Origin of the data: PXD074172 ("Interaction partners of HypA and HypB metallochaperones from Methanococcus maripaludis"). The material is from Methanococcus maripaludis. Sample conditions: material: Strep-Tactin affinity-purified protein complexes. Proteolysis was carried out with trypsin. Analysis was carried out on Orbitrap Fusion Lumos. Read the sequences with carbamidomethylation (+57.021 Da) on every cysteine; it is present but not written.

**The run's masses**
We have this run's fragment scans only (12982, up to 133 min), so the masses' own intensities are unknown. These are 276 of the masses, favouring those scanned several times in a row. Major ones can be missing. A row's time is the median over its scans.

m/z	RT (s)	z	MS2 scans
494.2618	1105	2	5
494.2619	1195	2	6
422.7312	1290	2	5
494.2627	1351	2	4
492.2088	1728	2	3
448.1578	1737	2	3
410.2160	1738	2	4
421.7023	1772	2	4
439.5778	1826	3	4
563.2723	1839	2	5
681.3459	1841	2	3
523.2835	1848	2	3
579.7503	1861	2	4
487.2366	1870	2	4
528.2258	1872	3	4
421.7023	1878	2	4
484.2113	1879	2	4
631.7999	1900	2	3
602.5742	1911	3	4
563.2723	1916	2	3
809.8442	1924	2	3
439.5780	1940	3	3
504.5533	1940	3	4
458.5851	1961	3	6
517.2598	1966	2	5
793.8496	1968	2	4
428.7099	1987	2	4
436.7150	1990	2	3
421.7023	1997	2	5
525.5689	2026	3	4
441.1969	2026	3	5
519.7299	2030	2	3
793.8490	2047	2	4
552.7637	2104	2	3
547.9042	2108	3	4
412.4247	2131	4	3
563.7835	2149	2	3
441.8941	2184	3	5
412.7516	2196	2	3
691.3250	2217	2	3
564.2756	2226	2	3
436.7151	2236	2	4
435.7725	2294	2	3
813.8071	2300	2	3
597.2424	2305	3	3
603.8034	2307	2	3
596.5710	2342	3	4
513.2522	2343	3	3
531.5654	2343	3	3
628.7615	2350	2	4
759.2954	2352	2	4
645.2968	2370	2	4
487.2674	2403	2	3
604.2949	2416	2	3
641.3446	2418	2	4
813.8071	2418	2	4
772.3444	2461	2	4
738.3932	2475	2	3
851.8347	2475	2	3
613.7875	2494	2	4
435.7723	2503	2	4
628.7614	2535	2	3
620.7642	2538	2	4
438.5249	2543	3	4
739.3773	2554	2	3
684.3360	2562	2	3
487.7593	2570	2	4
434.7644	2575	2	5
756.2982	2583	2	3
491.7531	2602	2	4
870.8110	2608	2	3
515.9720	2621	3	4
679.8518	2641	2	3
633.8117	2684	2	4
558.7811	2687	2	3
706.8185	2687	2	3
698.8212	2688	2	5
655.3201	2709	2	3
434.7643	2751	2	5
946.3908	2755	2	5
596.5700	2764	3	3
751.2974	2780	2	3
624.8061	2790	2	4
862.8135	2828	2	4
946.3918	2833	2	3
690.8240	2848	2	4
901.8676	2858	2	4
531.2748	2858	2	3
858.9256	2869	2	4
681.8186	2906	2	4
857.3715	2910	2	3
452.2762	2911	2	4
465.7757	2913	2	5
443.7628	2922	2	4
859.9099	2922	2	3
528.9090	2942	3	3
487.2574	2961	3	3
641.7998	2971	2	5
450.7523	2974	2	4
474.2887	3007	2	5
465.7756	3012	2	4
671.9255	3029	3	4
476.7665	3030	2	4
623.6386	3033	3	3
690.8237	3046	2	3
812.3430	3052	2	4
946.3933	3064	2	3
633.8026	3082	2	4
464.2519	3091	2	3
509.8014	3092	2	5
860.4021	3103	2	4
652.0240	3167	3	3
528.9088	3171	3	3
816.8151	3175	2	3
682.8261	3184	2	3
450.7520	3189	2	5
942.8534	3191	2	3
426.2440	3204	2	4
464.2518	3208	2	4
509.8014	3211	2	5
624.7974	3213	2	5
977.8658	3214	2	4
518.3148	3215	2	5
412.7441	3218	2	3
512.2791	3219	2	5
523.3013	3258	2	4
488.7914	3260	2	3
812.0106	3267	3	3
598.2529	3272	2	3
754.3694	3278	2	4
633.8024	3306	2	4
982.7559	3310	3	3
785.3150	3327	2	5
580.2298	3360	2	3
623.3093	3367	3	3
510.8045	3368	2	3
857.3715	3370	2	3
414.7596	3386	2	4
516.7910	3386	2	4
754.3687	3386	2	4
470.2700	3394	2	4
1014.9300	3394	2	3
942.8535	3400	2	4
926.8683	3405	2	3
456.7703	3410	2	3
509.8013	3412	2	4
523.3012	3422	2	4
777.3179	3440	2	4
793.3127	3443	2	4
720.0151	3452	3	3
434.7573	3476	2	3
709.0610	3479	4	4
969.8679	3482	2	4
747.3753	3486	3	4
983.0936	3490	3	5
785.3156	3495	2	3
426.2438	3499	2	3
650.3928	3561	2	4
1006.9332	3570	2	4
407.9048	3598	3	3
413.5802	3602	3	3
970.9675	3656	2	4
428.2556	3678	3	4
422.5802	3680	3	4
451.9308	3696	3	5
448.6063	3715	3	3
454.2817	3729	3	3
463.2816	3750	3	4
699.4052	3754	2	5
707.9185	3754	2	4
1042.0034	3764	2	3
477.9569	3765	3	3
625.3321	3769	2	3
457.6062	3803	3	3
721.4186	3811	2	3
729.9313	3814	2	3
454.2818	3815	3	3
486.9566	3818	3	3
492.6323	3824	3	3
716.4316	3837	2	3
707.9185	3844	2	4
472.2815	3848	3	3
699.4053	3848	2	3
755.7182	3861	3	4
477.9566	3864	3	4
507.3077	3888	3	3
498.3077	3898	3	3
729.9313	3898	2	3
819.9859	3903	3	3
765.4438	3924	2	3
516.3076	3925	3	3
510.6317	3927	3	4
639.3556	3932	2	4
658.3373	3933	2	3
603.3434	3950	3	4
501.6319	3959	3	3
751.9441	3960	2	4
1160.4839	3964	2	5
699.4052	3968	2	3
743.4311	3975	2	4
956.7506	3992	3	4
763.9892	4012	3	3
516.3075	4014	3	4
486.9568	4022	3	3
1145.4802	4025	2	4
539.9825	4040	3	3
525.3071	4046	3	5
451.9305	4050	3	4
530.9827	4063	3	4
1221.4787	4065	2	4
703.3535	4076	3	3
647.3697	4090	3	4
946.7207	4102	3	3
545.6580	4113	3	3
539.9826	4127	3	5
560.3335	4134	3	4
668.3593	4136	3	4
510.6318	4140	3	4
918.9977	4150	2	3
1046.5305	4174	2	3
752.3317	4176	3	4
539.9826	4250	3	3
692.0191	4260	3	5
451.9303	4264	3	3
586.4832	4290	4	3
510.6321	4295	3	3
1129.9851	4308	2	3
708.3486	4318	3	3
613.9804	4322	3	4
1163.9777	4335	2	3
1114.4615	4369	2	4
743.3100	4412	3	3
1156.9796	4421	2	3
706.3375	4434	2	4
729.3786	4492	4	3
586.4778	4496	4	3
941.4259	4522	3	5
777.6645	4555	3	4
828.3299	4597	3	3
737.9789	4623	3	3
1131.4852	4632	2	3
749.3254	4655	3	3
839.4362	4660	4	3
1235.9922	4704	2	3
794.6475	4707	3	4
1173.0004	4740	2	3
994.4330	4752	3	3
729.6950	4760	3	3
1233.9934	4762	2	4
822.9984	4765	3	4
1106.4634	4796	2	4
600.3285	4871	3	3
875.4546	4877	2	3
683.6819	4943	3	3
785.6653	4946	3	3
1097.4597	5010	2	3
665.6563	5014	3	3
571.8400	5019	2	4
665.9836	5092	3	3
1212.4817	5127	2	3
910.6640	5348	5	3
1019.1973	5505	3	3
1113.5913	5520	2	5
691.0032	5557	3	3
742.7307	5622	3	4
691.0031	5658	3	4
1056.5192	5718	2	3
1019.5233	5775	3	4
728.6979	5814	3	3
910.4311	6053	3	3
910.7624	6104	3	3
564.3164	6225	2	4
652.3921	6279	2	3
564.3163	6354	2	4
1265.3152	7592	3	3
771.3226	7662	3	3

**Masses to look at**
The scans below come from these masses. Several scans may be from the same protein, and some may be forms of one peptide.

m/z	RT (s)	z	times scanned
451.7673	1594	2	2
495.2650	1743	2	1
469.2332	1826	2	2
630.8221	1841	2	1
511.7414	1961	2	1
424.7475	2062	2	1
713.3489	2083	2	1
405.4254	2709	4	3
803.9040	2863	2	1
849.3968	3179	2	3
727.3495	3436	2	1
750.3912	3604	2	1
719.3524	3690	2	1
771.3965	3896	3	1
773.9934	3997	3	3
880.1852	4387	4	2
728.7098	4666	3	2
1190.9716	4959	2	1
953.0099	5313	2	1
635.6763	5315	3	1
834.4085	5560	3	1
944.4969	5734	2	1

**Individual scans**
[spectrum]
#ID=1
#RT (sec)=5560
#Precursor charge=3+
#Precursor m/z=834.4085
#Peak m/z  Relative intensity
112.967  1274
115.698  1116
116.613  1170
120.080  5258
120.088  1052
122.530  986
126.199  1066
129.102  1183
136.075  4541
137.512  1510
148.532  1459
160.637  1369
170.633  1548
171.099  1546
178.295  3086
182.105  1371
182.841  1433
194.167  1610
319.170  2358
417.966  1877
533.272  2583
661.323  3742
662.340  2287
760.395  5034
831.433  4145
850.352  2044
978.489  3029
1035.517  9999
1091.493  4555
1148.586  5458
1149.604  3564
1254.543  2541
Call: LFTEDDELQYVLGFAVQDVSGR [low] or IFTEDDELQYVLGFAVQDVSGR [low]
The I/L forms fit the peaks equally well.
Source protein: Uncharacterized protein (HNP85_001844, A0A8T4CPK4)
Ions assigned under the best match:
- y10+, 1035.517
- y11+, 1148.586
- Imm-F, 120.080
- y7+, 760.395
- b9+, 1091.493
- Imm-Y, 136.075
- y8+, 831.433
- y6+, 661.323
- y9+, 978.489
- y5+, 533.272
- b10+, 1254.543
- y3+, 319.170
- b7+, 850.352

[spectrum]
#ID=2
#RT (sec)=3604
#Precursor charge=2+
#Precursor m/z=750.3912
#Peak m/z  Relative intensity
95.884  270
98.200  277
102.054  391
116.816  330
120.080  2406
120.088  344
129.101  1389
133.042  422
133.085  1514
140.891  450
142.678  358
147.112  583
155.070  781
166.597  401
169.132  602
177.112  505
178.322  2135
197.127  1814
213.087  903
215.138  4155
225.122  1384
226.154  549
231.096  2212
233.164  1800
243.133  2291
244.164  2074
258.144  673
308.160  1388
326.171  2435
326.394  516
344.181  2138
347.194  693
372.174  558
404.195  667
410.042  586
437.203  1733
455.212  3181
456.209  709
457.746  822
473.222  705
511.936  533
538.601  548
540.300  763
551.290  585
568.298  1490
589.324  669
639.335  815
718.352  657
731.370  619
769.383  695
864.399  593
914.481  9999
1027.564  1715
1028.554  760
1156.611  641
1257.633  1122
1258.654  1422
Call: ELTELPVEELAEK [high]
Source protein: Large ribosomal subunit protein uL30 (rpl30, Q6LXD2)
Ions assigned:
- y8+, 914.481
- a2+, 215.138
- b4-H2O+, 455.212
- b3-H2O+, 326.171
- b2+, 243.133
- int. TE, 231.096
- b3+, 344.181
- int. PV, 197.127
- y9+, 1027.564
- b5-H2O+, 568.298
- y1-H2O+, 129.101
- b2-H2O+, 225.122
- y11+, 1257.633
- int. TE-H2O, 213.087
- y8++, 457.746
- int. PVEELA, 639.335
- b4+, 473.222
- y3+, 347.194
- y2-H2O+, 258.144
- y5+, 589.324
- y6+, 718.352
- y10+, 1156.611
- int. PV-CO, 169.132
- y1+, 147.112
- int. EEL, 372.174
- a1+, 102.054

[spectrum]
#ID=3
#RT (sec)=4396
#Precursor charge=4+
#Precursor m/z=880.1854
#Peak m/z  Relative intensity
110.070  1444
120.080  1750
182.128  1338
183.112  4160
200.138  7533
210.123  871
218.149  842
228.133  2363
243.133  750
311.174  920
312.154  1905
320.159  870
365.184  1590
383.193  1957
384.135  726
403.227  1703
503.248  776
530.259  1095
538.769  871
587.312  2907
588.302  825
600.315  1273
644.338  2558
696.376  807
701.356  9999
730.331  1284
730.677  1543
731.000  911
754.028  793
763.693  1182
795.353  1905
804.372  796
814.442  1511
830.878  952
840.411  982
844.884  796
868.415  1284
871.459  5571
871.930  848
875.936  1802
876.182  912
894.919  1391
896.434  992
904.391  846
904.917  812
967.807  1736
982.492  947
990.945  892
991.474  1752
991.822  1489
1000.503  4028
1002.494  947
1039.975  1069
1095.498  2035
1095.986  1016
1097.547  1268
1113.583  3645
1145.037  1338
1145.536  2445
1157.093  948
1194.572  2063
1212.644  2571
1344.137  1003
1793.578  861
Call: QVTAFAPGNHAINFIDEHDEVVIEGIGGPSGQAK [fairly high]
Source protein: Small ribosomal subunit protein uS12 (rps12, Q6LXI4)
Ions assigned:
- y8+, 701.356
- a2+, 200.138
- y10+, 871.459
- y11+, 1000.503
- y12+, 1113.583
- y6+, 587.312
- y13+, 1212.644
- y7+, 644.338
- b21-NH3++ isotope, 1145.536
- b2+, 228.133
- b22-NH3++, 1194.572
- b20-NH3++, 1095.498
- b4-NH3+, 383.193
- b3-NH3+, 312.154
- prec-NH3++++, 875.936
- Imm-F, 120.080
- y4+, 403.227
- y9+, 814.442
- Imm-H, 110.070
- b21-NH3++, 1145.037
- b6-H2O+, 600.315
- y32+++, 1097.547
- b5-NH3+, 530.259
- b25-NH3++, 1344.137
- b16-NH3++, 840.411
- y11-H2O+, 982.492
- b3-H2O+, 311.174
- prec-NH3++++ isotope, 876.182
- b2-H2O+, 210.123
- b11-H2O++, 538.769
- int. TAF, 320.159
- y2+, 218.149
- b10-H2O++, 503.248
- int. IE, 243.133

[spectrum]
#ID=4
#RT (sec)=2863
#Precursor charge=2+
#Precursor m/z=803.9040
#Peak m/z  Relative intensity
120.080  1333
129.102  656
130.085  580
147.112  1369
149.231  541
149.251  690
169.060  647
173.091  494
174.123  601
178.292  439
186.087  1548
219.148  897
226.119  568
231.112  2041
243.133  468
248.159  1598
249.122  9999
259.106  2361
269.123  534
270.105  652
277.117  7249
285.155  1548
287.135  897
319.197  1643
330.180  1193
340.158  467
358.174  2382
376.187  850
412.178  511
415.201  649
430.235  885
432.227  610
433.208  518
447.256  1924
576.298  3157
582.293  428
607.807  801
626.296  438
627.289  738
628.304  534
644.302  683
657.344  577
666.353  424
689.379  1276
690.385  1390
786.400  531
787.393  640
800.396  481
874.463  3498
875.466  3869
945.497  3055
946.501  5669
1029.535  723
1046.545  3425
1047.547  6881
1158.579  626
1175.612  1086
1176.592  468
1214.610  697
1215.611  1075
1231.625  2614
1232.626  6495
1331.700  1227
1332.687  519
Call: EFVGQTAANIEQATK [high]
Source protein: Large ribosomal subunit protein uL6 (rpl6, Q6LXD7)
Ions assigned:
- a2+, 249.122
- b2+, 277.117
- y8+ isotope, 875.466
- y8+, 874.463
- y10+, 1046.545
- y5+, 576.298
- y9+, 945.497
- y12+, 1231.625
- b3-H2O+, 358.174
- b2-H2O+, 259.106
- y4+, 447.256
- y3+, 319.197
- y2+, 248.159
- int. GQ, 186.087
- int. VGQ, 285.155
- y1+, 147.112
- Imm-F, 120.080
- y6+, 689.379
- int. GQT, 287.135
- b3+, 376.187
- y12-NH3++, 607.807
- y12-NH3+, 1214.610
- b6-H2O+, 644.302
- y1-H2O+, 129.102
- b4-H2O+, 415.201
- y1-NH3+, 130.085
- y13-NH3++, 657.344
- int. GQT-H2O, 269.123
- y7-NH3+, 786.400
- b4+, 433.208
- int. TA, 173.091
- int. IE, 243.133

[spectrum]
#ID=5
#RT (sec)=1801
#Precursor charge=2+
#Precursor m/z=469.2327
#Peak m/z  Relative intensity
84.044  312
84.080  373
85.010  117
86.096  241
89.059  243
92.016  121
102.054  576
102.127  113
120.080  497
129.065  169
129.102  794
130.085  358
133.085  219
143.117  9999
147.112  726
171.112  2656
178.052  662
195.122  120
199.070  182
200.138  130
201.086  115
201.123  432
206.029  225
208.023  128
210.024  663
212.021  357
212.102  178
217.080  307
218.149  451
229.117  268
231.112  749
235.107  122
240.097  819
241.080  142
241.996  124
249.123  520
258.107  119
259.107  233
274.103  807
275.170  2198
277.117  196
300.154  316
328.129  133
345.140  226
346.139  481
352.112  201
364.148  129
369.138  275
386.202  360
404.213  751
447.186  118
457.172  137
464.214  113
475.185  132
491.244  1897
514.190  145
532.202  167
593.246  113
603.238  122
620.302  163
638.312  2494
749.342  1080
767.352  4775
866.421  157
Call: AVEFSEGAK [high]
Source protein: Large ribosomal subunit protein uL15 (rpl15, Q6LXD1)
Ions assigned:
- a2+, 143.117
- y7+, 767.352
- b2+, 171.112
- y6+, 638.312
- y3+, 275.170
- y5+, 491.244
- y7-H2O+, 749.342
- int. EGA-H2O, 240.097
- int. SEG, 274.103
- y1-H2O+, 129.102
- y4+, 404.213
- y1+, 147.112
- Imm-E, 102.054
- int. EF-CO, 249.123
- Imm-F, 120.080
- int. EFS-H2O, 346.139
- y2+, 218.149
- y2-NH3+, 201.123
- Imm-K-NH3, 84.080
- y4-H2O+, 386.202
- y1-NH3+, 130.085
- b3+, 300.154
- Imm-E-H2O, 84.044
- int. SE, 217.080
- int. VE, 229.117
- int. EF-H2O, 259.107
- int. SEGA, 345.140
- int. EF, 277.117
- int. SE-H2O, 199.070
- int. GA, 129.065
- y6-H2O+, 620.302
- y8+, 866.421
- y2-H2O+, 200.138
- int. EFS, 364.148
- int. FS, 235.107
- int. EGA, 258.107

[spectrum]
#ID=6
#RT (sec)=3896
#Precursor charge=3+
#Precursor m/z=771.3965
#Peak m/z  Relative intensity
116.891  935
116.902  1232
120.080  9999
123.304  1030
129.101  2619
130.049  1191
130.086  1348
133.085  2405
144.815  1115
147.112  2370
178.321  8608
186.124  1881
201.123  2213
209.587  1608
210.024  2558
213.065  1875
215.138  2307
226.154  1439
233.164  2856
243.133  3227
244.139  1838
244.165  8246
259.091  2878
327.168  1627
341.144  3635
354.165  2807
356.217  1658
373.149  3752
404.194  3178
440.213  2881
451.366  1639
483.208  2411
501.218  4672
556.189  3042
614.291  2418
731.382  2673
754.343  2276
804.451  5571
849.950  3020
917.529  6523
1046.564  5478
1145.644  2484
Call: EEIEIPENVNVEIN(deam)GSTVVVK [medium]
Source protein: Large ribosomal subunit protein uL6 (rpl6, Q6LXD7), if the peptide is right
Ions assigned:
- y9+, 917.529
- y8+, 804.451
- y10+, 1046.564
- b4+, 501.218
- int. PEN, 341.144
- y16++, 849.950
- int. PENV, 440.213
- b2+, 259.091
- b3-H2O+, 354.165
- y1-H2O+, 129.101
- y11+, 1145.644
- b4-H2O+, 483.208
- y1+, 147.112
- int. IEI, 356.217
- y1-NH3+, 130.086

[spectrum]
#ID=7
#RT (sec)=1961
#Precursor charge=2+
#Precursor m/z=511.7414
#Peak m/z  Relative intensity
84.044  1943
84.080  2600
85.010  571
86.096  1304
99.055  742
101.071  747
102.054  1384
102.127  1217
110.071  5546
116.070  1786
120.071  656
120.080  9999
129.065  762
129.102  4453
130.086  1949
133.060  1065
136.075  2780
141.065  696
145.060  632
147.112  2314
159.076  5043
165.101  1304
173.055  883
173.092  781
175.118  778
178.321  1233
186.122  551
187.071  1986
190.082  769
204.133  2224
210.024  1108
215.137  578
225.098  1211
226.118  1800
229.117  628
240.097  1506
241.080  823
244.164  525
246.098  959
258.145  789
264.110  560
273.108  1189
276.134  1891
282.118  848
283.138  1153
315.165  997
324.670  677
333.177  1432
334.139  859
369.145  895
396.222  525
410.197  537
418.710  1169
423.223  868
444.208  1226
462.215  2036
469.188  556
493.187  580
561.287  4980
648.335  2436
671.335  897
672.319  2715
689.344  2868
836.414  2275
Call: DAFQVEEGK [high]
Source protein: Large ribosomal subunit protein uL15 (rpl15, Q6LXD1)
Ions assigned:
- Imm-F, 120.080
- a2+, 159.076
- y5+, 561.287
- y1-H2O+, 129.102
- y6+, 689.344
- y6-NH3+, 672.319
- Imm-K-NH3, 84.080
- y1+, 147.112
- y7+, 836.414
- y2+, 204.133
- y4+, 462.215
- b2+, 187.071
- y1-NH3+, 130.086
- Imm-E-H2O, 84.044
- int. FQ, 276.134
- y3+, 333.177
- Imm-E, 102.054
- y4-H2O+, 444.208
- y7++, 418.710
- y3-H2O+, 315.165
- y6-H2O+, 671.335
- b3+, 334.139
- Imm-Q, 101.071
- int. VE, 229.117
- y2-H2O+, 186.122
- y7-NH3++, 410.197

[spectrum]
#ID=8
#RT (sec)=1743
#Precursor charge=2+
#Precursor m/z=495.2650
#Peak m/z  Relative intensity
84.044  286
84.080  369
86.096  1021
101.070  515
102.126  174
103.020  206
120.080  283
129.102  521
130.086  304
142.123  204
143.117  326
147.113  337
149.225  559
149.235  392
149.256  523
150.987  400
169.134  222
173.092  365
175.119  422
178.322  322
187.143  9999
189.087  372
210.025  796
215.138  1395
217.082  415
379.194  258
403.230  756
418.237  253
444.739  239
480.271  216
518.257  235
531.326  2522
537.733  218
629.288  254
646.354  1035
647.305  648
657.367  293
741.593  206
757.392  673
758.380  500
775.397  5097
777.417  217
Call: TIEDLRDK [low] or TIEDLRN(deam)K [very low]
Different peptides fit this precursor.
Ions assigned under the best match:
- a2+, 187.143
- y6+, 775.397
- y4+, 531.326
- b2+, 215.138
- y5+, 646.354
- Imm-L/I, 86.096
- y6-H2O+, 757.392
- y1-H2O+, 129.102
- y6-NH3+, 758.380
- Imm-K-NH3, 84.080
- y1+, 147.113
- y1-NH3+, 130.086
- Imm-E-H2O, 84.044
- y6-H2O++, 379.194
- y3+, 418.237
- y7++, 444.739

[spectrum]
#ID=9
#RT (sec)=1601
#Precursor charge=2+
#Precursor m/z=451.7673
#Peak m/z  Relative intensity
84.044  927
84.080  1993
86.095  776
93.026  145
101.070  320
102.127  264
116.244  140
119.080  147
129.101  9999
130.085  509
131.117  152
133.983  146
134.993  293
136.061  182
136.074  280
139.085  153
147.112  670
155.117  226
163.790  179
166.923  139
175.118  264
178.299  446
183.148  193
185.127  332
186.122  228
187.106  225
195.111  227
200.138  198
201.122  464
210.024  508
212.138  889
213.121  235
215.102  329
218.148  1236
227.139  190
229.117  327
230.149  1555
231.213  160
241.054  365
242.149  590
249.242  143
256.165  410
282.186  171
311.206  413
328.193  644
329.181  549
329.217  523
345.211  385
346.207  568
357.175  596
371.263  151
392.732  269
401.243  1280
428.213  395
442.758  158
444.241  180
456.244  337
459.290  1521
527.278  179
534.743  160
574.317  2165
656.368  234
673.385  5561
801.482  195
Call: TKVDLQAK [high]
Source protein: Keratin, type II cytoskeletal 1 (KRT1, P04264, Homo sapiens) (or a close relative), a common contaminant
Ions assigned:
- y1-H2O+, 129.101
- y6+, 673.385
- y5+, 574.317
- Imm-K-NH3, 84.080
- b2+, 230.149
- y4+, 459.290
- y7++, 401.243
- y2+, 218.148
- Imm-Q-NH3, 84.044
- b2-H2O+, 212.138
- Imm-L/I, 86.095
- y1+, 147.112
- y6-H2O++, 328.193
- int. DLQ, 357.175
- int. LQ, 242.149
- y3+, 346.207
- y3-NH3+, 329.181
- b3+, 329.217
- y1-NH3+, 130.085
- y2-NH3+, 201.122
- b3-H2O+, 311.206
- int. DLQA, 428.213
- int. VDLQ, 456.244
- int. VD, 215.102
- int. DL, 229.117
- Imm-Q, 101.070
- y7-NH3++, 392.732
- b2-NH3+, 213.121
- int. VD-CO, 187.106
- y2-H2O+, 200.138
- y7+, 801.482
- b4+, 444.241
- prec-H2O++, 442.758

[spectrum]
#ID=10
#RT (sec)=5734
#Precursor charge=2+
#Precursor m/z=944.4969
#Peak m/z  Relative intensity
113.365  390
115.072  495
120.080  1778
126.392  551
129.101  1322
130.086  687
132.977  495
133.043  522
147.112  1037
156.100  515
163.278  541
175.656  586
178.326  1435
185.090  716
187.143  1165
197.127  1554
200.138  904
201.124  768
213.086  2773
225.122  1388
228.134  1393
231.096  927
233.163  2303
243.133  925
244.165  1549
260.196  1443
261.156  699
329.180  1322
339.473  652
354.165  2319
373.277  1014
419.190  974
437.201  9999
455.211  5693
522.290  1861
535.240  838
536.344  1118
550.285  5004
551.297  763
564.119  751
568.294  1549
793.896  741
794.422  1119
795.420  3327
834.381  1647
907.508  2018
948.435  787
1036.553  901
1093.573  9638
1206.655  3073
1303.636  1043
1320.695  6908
Call: (pyro)-QLETINIGELEEYILK [high]
Source protein: Large ribosomal subunit protein uL15 (rpl15, Q6LXD1)
Ions assigned:
- b4-H2O+, 437.201
- y9+, 1093.573
- y11+, 1320.695
- b4+, 455.211
- b5-H2O+, 550.285
- b7+, 795.420
- y10+, 1206.655
- int. ET-H2O, 213.086
- b3+, 354.165
- y7+, 907.508
- a2+, 197.127
- b5+, 568.294
- y2+, 260.196
- int. IN, 228.134
- b2+, 225.122
- y1-H2O+, 129.101
- int. TIN, 329.180
- y6+, 794.422
- y4+, 536.344
- y1+, 147.112
- y3+, 373.277
- int. ET, 231.096
- int. LE, 243.133
- int. IN-CO, 200.138
- y8+, 1036.553
- int. LEEY, 535.240
- y1-NH3+, 130.086

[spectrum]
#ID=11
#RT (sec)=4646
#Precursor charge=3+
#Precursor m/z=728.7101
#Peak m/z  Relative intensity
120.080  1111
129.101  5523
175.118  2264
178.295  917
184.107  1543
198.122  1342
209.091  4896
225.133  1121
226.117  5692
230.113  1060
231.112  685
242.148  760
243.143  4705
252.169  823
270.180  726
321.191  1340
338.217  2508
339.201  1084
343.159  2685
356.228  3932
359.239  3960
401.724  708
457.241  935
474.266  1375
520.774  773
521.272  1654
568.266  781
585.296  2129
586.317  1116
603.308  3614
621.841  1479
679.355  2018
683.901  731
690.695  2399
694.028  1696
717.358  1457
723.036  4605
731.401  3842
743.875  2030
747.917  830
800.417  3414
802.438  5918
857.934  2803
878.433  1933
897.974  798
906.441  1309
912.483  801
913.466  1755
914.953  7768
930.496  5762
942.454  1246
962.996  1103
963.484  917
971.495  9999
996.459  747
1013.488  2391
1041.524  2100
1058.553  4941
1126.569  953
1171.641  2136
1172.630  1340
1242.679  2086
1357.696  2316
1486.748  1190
Call: NKLNDLEDALQQAKEDLAR [high]
Source protein: Keratin, type II cytoskeletal 1 (KRT1, P04264, Homo sapiens) (or a close relative), a common contaminant
Ions assigned:
- y17++, 971.495
- y16++, 914.953
- y7+, 802.438
- y8+, 930.496
- b2-NH3+, 226.117
- y9+, 1058.553
- b2+, 243.143
- prec-NH3+++, 723.036
- y3+, 359.239
- b3+, 356.228
- y6+, 731.401
- y5+, 603.308
- y14++, 800.417
- y15++, 857.934
- int. LND, 343.159
- b3-H2O+, 338.217
- y18+++, 690.695
- b9+, 1013.488
- y12+, 1357.696
- y1+, 175.118
- y10+, 1171.641
- b5+, 585.296
- y9-NH3+, 1041.524
- y11+, 1242.679
- y13++, 743.875
- y12++, 679.355
- y9-NH3++, 521.272
- y11++, 621.841
- y4+, 474.266
- y16-NH3++, 906.441
- b8+, 942.454
- y13+, 1486.748
- b2-H2O+, 225.133
- y10++, 586.317
- b3-NH3+, 339.201
- b10+, 1126.569
- y4-NH3+, 457.241
- y8-H2O+, 912.483
- b5-NH3+, 568.266
- y9-H2O++, 520.774
- int. LQ, 242.148
- b9-NH3+, 996.459
- y7++, 401.724

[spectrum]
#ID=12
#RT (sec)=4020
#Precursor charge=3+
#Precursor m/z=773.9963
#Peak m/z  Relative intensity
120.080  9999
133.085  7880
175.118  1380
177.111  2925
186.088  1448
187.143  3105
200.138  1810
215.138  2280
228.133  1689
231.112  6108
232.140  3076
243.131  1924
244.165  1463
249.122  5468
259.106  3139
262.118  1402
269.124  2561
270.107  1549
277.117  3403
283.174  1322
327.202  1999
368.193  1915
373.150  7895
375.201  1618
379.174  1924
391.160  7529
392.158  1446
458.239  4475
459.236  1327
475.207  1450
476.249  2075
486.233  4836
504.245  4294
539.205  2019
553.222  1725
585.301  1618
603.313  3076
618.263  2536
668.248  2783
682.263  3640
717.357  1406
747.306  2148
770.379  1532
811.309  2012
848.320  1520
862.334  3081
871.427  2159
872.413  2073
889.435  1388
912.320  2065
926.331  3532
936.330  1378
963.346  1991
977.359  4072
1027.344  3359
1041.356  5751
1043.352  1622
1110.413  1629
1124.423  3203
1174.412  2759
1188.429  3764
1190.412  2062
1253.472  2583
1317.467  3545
Call: none found

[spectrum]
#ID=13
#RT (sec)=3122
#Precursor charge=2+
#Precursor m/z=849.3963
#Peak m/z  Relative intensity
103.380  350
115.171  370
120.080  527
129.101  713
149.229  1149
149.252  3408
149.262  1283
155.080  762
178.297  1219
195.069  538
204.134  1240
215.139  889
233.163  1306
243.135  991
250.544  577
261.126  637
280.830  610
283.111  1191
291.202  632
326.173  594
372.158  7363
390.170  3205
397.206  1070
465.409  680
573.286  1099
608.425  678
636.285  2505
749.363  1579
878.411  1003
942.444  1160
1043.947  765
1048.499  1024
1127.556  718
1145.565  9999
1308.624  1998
Call: ELM(ox)YPGIEISTEDGK [high]
Source protein: Large ribosomal subunit protein uL6 (rpl6, Q6LXD7)
Ions assigned:
- y11+, 1145.565
- b3-H2O+, 372.158
- b3+, 390.170
- y6+, 636.285
- y12+, 1308.624
- y7+, 749.363
- y2+, 204.134
- y11++, 573.286
- int. PGIE, 397.206
- y10+, 1048.499
- y8+, 878.411
- b2+, 243.135
- a2+, 215.139
- int. PG, 155.080
- y11-H2O+, 1127.556
- y1-H2O+, 129.101
- int. LM(ox), 261.126

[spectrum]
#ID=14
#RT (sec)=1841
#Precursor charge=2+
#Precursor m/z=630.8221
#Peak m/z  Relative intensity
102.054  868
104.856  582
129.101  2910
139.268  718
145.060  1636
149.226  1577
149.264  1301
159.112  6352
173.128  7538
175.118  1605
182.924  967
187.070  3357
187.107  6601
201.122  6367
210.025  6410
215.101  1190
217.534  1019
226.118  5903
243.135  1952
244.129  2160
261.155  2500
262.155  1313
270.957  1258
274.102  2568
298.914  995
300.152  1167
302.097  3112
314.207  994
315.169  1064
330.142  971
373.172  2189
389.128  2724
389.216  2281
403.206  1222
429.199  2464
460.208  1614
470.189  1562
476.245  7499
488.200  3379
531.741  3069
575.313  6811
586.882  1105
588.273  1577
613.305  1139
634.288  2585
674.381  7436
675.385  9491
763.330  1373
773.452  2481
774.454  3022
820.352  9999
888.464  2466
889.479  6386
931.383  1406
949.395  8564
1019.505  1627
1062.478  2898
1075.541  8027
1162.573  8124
Call: VSGEDVVVSGANK [high]
Source protein: Large ribosomal subunit protein uL6 (rpl6, Q6LXD7)
Ions assigned:
- y5+, 476.245
- y7+, 674.381
- y6+, 575.313
- b2+, 187.107
- a2+, 159.112
- b3-H2O+, 226.118
- b5+, 488.200
- int. GED, 302.097
- y1-H2O+, 129.101
- int. SGED, 389.128
- int. SGE, 274.102
- y2+, 261.155
- y8+, 773.452
- y9+, 888.464
- y4+, 389.216
- b4+, 373.172
- b3+, 244.129
- b5-H2O+, 470.189
- y3-NH3+, 315.169
- int. SGAN, 330.142
- Imm-E, 102.054

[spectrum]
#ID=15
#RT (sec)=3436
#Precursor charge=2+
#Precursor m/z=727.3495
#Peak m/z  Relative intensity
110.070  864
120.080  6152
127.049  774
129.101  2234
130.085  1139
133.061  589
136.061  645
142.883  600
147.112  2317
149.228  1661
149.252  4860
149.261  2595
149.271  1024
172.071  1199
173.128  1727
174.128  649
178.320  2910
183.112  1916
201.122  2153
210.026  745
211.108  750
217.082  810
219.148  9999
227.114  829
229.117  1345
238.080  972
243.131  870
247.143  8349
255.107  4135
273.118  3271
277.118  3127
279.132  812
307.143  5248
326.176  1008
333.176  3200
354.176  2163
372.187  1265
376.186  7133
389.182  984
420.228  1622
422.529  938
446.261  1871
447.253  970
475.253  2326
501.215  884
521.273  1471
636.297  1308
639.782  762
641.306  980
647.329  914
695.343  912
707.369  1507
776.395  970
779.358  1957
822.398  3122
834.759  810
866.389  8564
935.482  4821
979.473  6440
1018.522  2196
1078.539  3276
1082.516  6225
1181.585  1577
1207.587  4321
Call: GNTVM(ox)IDNFLGEK [high]
Source protein: Large ribosomal subunit protein uL6 (rpl6, Q6LXD7)
Ions assigned:
- y9+, 1082.516
- Imm-F, 120.080
- y8+, 935.482
- b3-H2O+, 255.107
- b3+, 273.118
- y3+, 333.176
- y7+, 822.398
- y1+, 147.112
- y1-H2O+, 129.101
- y9-CH4SO+, 1018.522
- b4-H2O+, 354.176
- y4+, 446.261
- y10+, 1181.585
- y6+, 707.369
- b4+, 372.187
- b2+, 172.071
- y1-NH3+, 130.085
- b5-H2O+, 501.215

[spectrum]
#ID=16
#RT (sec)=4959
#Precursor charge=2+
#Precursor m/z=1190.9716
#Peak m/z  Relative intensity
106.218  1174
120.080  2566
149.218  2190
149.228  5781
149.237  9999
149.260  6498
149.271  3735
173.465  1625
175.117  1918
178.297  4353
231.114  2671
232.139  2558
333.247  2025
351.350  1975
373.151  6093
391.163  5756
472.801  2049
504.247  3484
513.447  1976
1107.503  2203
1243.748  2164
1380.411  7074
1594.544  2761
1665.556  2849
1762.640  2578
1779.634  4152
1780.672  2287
Call: none found

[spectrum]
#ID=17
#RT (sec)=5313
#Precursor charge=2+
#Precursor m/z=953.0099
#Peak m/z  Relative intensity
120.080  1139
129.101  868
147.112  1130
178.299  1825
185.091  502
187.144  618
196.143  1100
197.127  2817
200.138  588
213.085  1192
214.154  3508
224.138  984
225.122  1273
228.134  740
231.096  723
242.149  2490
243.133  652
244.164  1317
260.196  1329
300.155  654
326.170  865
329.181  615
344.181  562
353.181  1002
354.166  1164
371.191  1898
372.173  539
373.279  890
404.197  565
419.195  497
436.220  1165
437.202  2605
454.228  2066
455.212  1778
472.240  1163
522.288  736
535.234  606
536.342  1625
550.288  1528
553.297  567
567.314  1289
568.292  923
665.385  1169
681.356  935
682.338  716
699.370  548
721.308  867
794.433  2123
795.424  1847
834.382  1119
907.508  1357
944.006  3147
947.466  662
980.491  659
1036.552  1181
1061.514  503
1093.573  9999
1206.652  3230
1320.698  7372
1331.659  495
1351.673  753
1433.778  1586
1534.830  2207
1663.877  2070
Against scan 10, the neutral mass is about 17.03 Da heavier. Shared peaks include that scan's y3+, y4+, y6+, y7+, y8+, y9+, y10+ and y11+. Moved by the same mass: that scan's b2+ to 242.149, b3+ to 371.191, b4+ to 472.240.
Call: QLETINIGELEEYILK [high]
Source protein: Large ribosomal subunit protein uL15 (rpl15, Q6LXD1)
Ions assigned:
- y9+, 1093.573
- y11+, 1320.698
- a2+, 214.154
- y10+, 1206.652
- prec-H2O++, 944.006
- b2+, 242.149
- y13+, 1534.830
- y6+, 794.433
- y14+, 1663.877
- b4-H2O+, 454.228
- b3+, 371.191
- b7-NH3+, 795.424
- b4-NH3+, 455.212
- y4+, 536.342
- y12+, 1433.778
- y7+, 907.508
- y2+, 260.196
- b5-H2O+, 567.314
- b2-NH3+, 225.122
- int. ET-H2O, 213.085
- y8+, 1036.552
- y5+, 665.385
- b3-NH3+, 354.166
- b4+, 472.240
- y1+, 147.112
- b3-H2O+, 353.181
- b2-H2O+, 224.138
- b6-H2O+, 681.356
- b5-NH3+, 568.292
- y3+, 373.279
- y1-H2O+, 129.101
- int. LET-H2O, 326.170
- b12-H2O+, 1351.673
- int. IN, 228.134
- int. ET, 231.096
- b6-NH3+, 682.338
- b9-H2O+, 980.491
- int. IGE, 300.155
- int. LE, 243.133
- int. TIN, 329.181
- int. LEEY, 535.234
- int. IN-CO, 200.138
- int. LET, 344.181
- b6+, 699.370
- int. ELE, 372.173

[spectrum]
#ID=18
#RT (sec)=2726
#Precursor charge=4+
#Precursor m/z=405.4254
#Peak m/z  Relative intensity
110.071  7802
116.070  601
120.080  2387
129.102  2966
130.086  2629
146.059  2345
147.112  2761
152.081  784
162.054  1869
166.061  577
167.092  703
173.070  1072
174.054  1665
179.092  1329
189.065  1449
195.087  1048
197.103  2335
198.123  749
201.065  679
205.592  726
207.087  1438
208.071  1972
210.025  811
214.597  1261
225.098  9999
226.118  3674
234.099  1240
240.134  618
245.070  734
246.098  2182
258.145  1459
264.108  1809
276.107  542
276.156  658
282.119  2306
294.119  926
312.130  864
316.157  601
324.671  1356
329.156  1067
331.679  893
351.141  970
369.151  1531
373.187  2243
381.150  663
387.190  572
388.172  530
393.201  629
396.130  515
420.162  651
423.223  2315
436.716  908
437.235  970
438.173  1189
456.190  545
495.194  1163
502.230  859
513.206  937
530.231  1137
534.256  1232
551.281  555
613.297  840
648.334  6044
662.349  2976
Call: no reliable match

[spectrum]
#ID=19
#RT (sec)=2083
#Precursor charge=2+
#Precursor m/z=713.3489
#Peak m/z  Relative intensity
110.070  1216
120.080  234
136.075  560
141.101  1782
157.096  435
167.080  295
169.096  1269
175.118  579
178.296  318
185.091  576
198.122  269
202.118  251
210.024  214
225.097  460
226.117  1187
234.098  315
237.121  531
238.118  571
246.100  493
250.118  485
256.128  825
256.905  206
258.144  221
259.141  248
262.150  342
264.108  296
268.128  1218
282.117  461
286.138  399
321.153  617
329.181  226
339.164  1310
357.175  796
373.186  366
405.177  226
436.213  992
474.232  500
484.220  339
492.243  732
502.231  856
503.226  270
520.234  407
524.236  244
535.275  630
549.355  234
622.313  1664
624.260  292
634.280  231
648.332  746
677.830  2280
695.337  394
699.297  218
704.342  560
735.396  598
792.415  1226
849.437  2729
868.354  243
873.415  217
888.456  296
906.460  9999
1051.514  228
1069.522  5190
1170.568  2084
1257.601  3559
Call: APSTYGGGLSVSSSR [high]
Source protein: Keratin, type I cytoskeletal 14 (KRT14, P02533, Homo sapiens) (or a close relative), a common contaminant
Ions assigned:
- y10+, 906.460
- y11+, 1069.522
- y13+, 1257.601
- y9+, 849.437
- y14++, 677.830
- y12+, 1170.568
- a2+, 141.101
- y6+, 622.313
- b4-H2O+, 339.164
- b2+, 169.096
- y8+, 792.415
- int. PST-H2O, 268.128
- y4+, 436.213
- b5-H2O+, 502.231
- b3+, 256.128
- b4+, 357.175
- a5+, 492.243
- y5+, 535.275
- y7+, 735.396
- y1+, 175.118
- int. PS, 185.091
- b3-H2O+, 238.118
- prec-H2O++, 704.342
- Imm-Y, 136.075
- int. PS-CO, 157.096
- b5+, 520.234
- int. PST, 286.138
- y2+, 262.150
- y10-H2O+, 888.456
- int. PS-H2O, 167.080
- b7+, 634.280
- y11-H2O+, 1051.514
- a4+, 329.181
- int. GLS, 258.144

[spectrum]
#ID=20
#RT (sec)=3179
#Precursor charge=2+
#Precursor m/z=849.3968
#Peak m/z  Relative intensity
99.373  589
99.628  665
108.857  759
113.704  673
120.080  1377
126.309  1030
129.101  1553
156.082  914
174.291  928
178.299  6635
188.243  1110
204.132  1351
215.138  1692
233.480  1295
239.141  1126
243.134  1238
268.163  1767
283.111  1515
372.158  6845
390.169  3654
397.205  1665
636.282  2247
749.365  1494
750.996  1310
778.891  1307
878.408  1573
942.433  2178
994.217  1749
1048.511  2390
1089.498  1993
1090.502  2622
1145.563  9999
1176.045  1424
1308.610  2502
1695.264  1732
Same precursor as scan 13. Shared peaks include scan 13's b2+, b3+, y2+, y6+, y7+, y8+, y10+ and y11+.
Call: ELM(ox)YPGIEISTEDGK [high]
Source protein: Large ribosomal subunit protein uL6 (rpl6, Q6LXD7)
Ions assigned:
- y11+, 1145.563
- b3-H2O+, 372.158
- b3+, 390.169
- y10+, 1048.511
- y6+, 636.282
- int. PGI, 268.163
- a2+, 215.138
- int. PGIE, 397.205
- y8+, 878.408
- y1-H2O+, 129.101
- y7+, 749.365
- y2+, 204.132
- b2+, 243.134

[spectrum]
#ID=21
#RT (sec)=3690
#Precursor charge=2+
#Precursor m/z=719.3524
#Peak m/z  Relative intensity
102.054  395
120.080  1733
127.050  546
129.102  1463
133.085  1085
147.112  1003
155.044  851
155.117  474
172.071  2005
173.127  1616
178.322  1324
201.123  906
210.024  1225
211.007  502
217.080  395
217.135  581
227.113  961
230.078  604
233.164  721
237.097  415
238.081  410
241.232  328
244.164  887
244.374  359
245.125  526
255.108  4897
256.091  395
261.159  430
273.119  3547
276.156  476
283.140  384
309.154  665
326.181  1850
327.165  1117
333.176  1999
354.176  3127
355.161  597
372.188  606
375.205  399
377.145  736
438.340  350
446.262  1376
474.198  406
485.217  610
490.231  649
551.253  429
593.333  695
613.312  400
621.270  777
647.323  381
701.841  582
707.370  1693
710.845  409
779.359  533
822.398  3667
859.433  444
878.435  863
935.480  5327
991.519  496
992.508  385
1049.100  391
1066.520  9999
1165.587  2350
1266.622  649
Compared with scan 15, the neutral mass is about 15.99 Da lighter. The peaks in common include scan 15's b3+, b4+, y1+, y3+, y4+, y6+, y7+ and y8+. Shifted by that mass: scan 15's y9+ to 1066.520, y10+ to 1165.587.
Call: GNTVMIDNFLGEK [high]
Source protein: Large ribosomal subunit protein uL6 (rpl6, Q6LXD7)
Ions assigned:
- y9+, 1066.520
- y8+, 935.480
- b3-H2O+, 255.108
- y7+, 822.398
- b3+, 273.119
- b4-H2O+, 354.176
- y10+, 1165.587
- b2+, 172.071
- y3+, 333.176
- Imm-F, 120.080
- y6+, 707.370
- int. TV-CO, 173.127
- y1-H2O+, 129.102
- y4+, 446.262
- y1+, 147.112
- int. TV, 201.123
- b2-NH3+, 155.044
- int. DNF, 377.145
- int. FL-CO, 233.164
- y5+, 593.333
- int. IDNF, 490.231
- y11+, 1266.622
- b5-H2O+, 485.217
- b4+, 372.188
- int. DN, 230.078
- b4-NH3+, 355.161
- a3+, 245.125
- y2+, 276.156
- int. FL, 261.159
- prec-NH3++, 710.845
- int. MIDN, 474.198
- b3-NH3+, 256.091
- Imm-E, 102.054

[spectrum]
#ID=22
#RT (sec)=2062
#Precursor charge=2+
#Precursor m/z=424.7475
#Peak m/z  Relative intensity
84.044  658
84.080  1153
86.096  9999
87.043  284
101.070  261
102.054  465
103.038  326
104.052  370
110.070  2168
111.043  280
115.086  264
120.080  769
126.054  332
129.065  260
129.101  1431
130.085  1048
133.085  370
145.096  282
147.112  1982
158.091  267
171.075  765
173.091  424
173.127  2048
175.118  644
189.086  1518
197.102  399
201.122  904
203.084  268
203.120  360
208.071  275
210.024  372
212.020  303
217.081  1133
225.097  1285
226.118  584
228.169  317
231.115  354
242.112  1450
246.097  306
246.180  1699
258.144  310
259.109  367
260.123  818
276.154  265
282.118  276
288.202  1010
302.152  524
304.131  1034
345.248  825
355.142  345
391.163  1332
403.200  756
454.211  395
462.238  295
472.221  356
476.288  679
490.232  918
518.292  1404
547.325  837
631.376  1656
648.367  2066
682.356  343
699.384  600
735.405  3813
Call: ISTAMVVK [high]
Source protein: Large ribosomal subunit protein uL15 (rpl15, Q6LXD1)
Ions assigned:
- Imm-L/I, 86.096
- y7+, 735.405
- y6+, 648.367
- a2+, 173.127
- y1+, 147.112
- y2+, 246.180
- int. ST, 189.086
- int. STA-H2O, 242.112
- y1-H2O+, 129.101
- int. STAM, 391.163
- Imm-K-NH3, 84.080
- y1-NH3+, 130.085
- int. TAM, 304.131
- b2+, 201.122
- y5+, 547.325
- y3+, 345.248
- int. STA, 260.123
- int. ST-H2O, 171.075
- int. TAMV, 403.200
- y4+, 476.288
- int. AMV, 302.152
- int. TA, 173.091
- Imm-M, 104.052
- int. MV-CO, 203.120
- int. MV, 231.115
- y2-H2O+, 228.169
- int. TA-CO, 145.096
- int. AM, 203.084

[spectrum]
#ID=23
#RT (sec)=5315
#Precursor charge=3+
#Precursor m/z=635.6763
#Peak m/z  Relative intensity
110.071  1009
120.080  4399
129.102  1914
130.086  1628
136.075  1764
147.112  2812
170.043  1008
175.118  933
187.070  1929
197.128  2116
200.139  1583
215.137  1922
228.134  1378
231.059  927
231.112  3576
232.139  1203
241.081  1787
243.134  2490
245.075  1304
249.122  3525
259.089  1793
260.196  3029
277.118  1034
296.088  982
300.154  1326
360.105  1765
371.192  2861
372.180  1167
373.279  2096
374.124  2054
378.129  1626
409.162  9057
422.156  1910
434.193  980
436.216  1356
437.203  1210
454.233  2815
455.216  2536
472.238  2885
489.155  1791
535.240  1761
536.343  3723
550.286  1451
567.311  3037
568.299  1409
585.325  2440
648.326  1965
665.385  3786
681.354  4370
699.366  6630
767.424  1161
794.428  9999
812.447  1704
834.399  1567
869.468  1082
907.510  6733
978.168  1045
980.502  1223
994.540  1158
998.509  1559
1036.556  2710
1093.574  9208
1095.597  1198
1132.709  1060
The same neutral mass as scan 17, in a different charge state and at about the same time. The peaks in common include scan 17's y2+, y3+, y4+, y5+, y6+, y7+, y8+ and y9+.
Call: QLETINIGELEEYILK [high]
Source protein: Large ribosomal subunit protein uL15 (rpl15, Q6LXD1)
Ions assigned:
- y6+, 794.428
- y9+, 1093.574
- y7+, 907.510
- b6+, 699.366
- b6-H2O+, 681.354
- y5+, 665.385
- y4+, 536.343
- b5-H2O+, 567.311
- y2+, 260.196
- b4+, 472.238
- b3+, 371.192
- b4-H2O+, 454.233
- y1+, 147.112
- y8+, 1036.556
- b4-NH3+, 455.216
- int. LE, 243.134
- b5+, 585.325
- int. TI-H2O, 197.128
- y3+, 373.279
- int. GE, 187.070
- int. TI, 215.137
- y1-H2O+, 129.102
- int. EEY, 422.156
- int. EE, 259.089
- int. EE-H2O, 241.081
- Imm-Y, 136.075
- int. LEEY, 535.240
- b7+, 812.447
- y1-NH3+, 130.086
- int. IN-CO, 200.139
- b9+, 998.509
- b5-NH3+, 568.299
- int. IN, 228.134
- int. IGE, 300.154
- b9-H2O+, 980.502
- b8+, 869.468

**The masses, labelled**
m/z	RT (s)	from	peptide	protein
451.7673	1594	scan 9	TKVDLQAK	KRT1 of Homo sapiens (or a close relative), a contaminant
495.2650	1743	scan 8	TIEDLRDK (uncertain)	-
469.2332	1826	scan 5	AVEFSEGAK	rpl15
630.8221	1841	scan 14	VSGEDVVVSGANK	rpl6
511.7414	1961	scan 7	DAFQVEEGK	rpl15
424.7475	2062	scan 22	ISTAMVVK	rpl15
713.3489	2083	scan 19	APSTYGGGLSVSSSR	KRT14 of Homo sapiens (or a close relative), a contaminant
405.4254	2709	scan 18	no label	-
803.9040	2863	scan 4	EFVGQTAANIEQATK	rpl6
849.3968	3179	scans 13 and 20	ELM(ox)YPGIEISTEDGK	rpl6
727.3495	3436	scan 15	GNTVM(ox)IDNFLGEK	rpl6
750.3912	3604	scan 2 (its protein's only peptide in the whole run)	ELTELPVEELAEK	rpl30 (rests on one peptide)
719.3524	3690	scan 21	GNTVMIDNFLGEK	rpl6
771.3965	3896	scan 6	EEIEIPENVNVEIN(deam)GSTVVVK (uncertain)	rpl6, if the peptide is right
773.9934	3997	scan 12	no label	-
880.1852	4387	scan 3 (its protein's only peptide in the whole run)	QVTAFAPGNHAINFIDEHDEVVIEGIGGPSGQAK	rps12 (rests on one peptide)
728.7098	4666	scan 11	NKLNDLEDALQQAKEDLAR	KRT1 of Homo sapiens (or a close relative), a contaminant
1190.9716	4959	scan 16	no label	-
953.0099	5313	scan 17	QLETINIGELEEYILK	rpl15
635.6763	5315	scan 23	QLETINIGELEEYILK	rpl15
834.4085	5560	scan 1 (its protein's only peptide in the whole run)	LFTEDDELQYVLGFAVQDVSGR (I or L uncertain)	Uncharacterized protein (A0A8T4CPK4) (rests on one peptide)
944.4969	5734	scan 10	(pyro)-QLETINIGELEEYILK	rpl15

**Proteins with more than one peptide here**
- Scans 4, 13, 14, 15, 20 and 21: 4 peptides of Large ribosomal subunit protein uL6 (rpl6, Q6LXD7). These scans cover residues 38-52, 105-117 and 132-159 of its 182 residues. Scan 6 may belong here too.
- Scans 5, 7, 10, 17, 22 and 23: 4 peptides of Large ribosomal subunit protein uL15 (rpl15, Q6LXD1). These scans cover residues 69-84, 87-95 and 114-130 of its 143 residues.
- Scans 9 and 11: 2 peptides of Keratin, type II cytoskeletal 1 (KRT1, P04264, Homo sapiens), a common contaminant. These scans cover residues 297-304 and 442-460 of its 644 residues.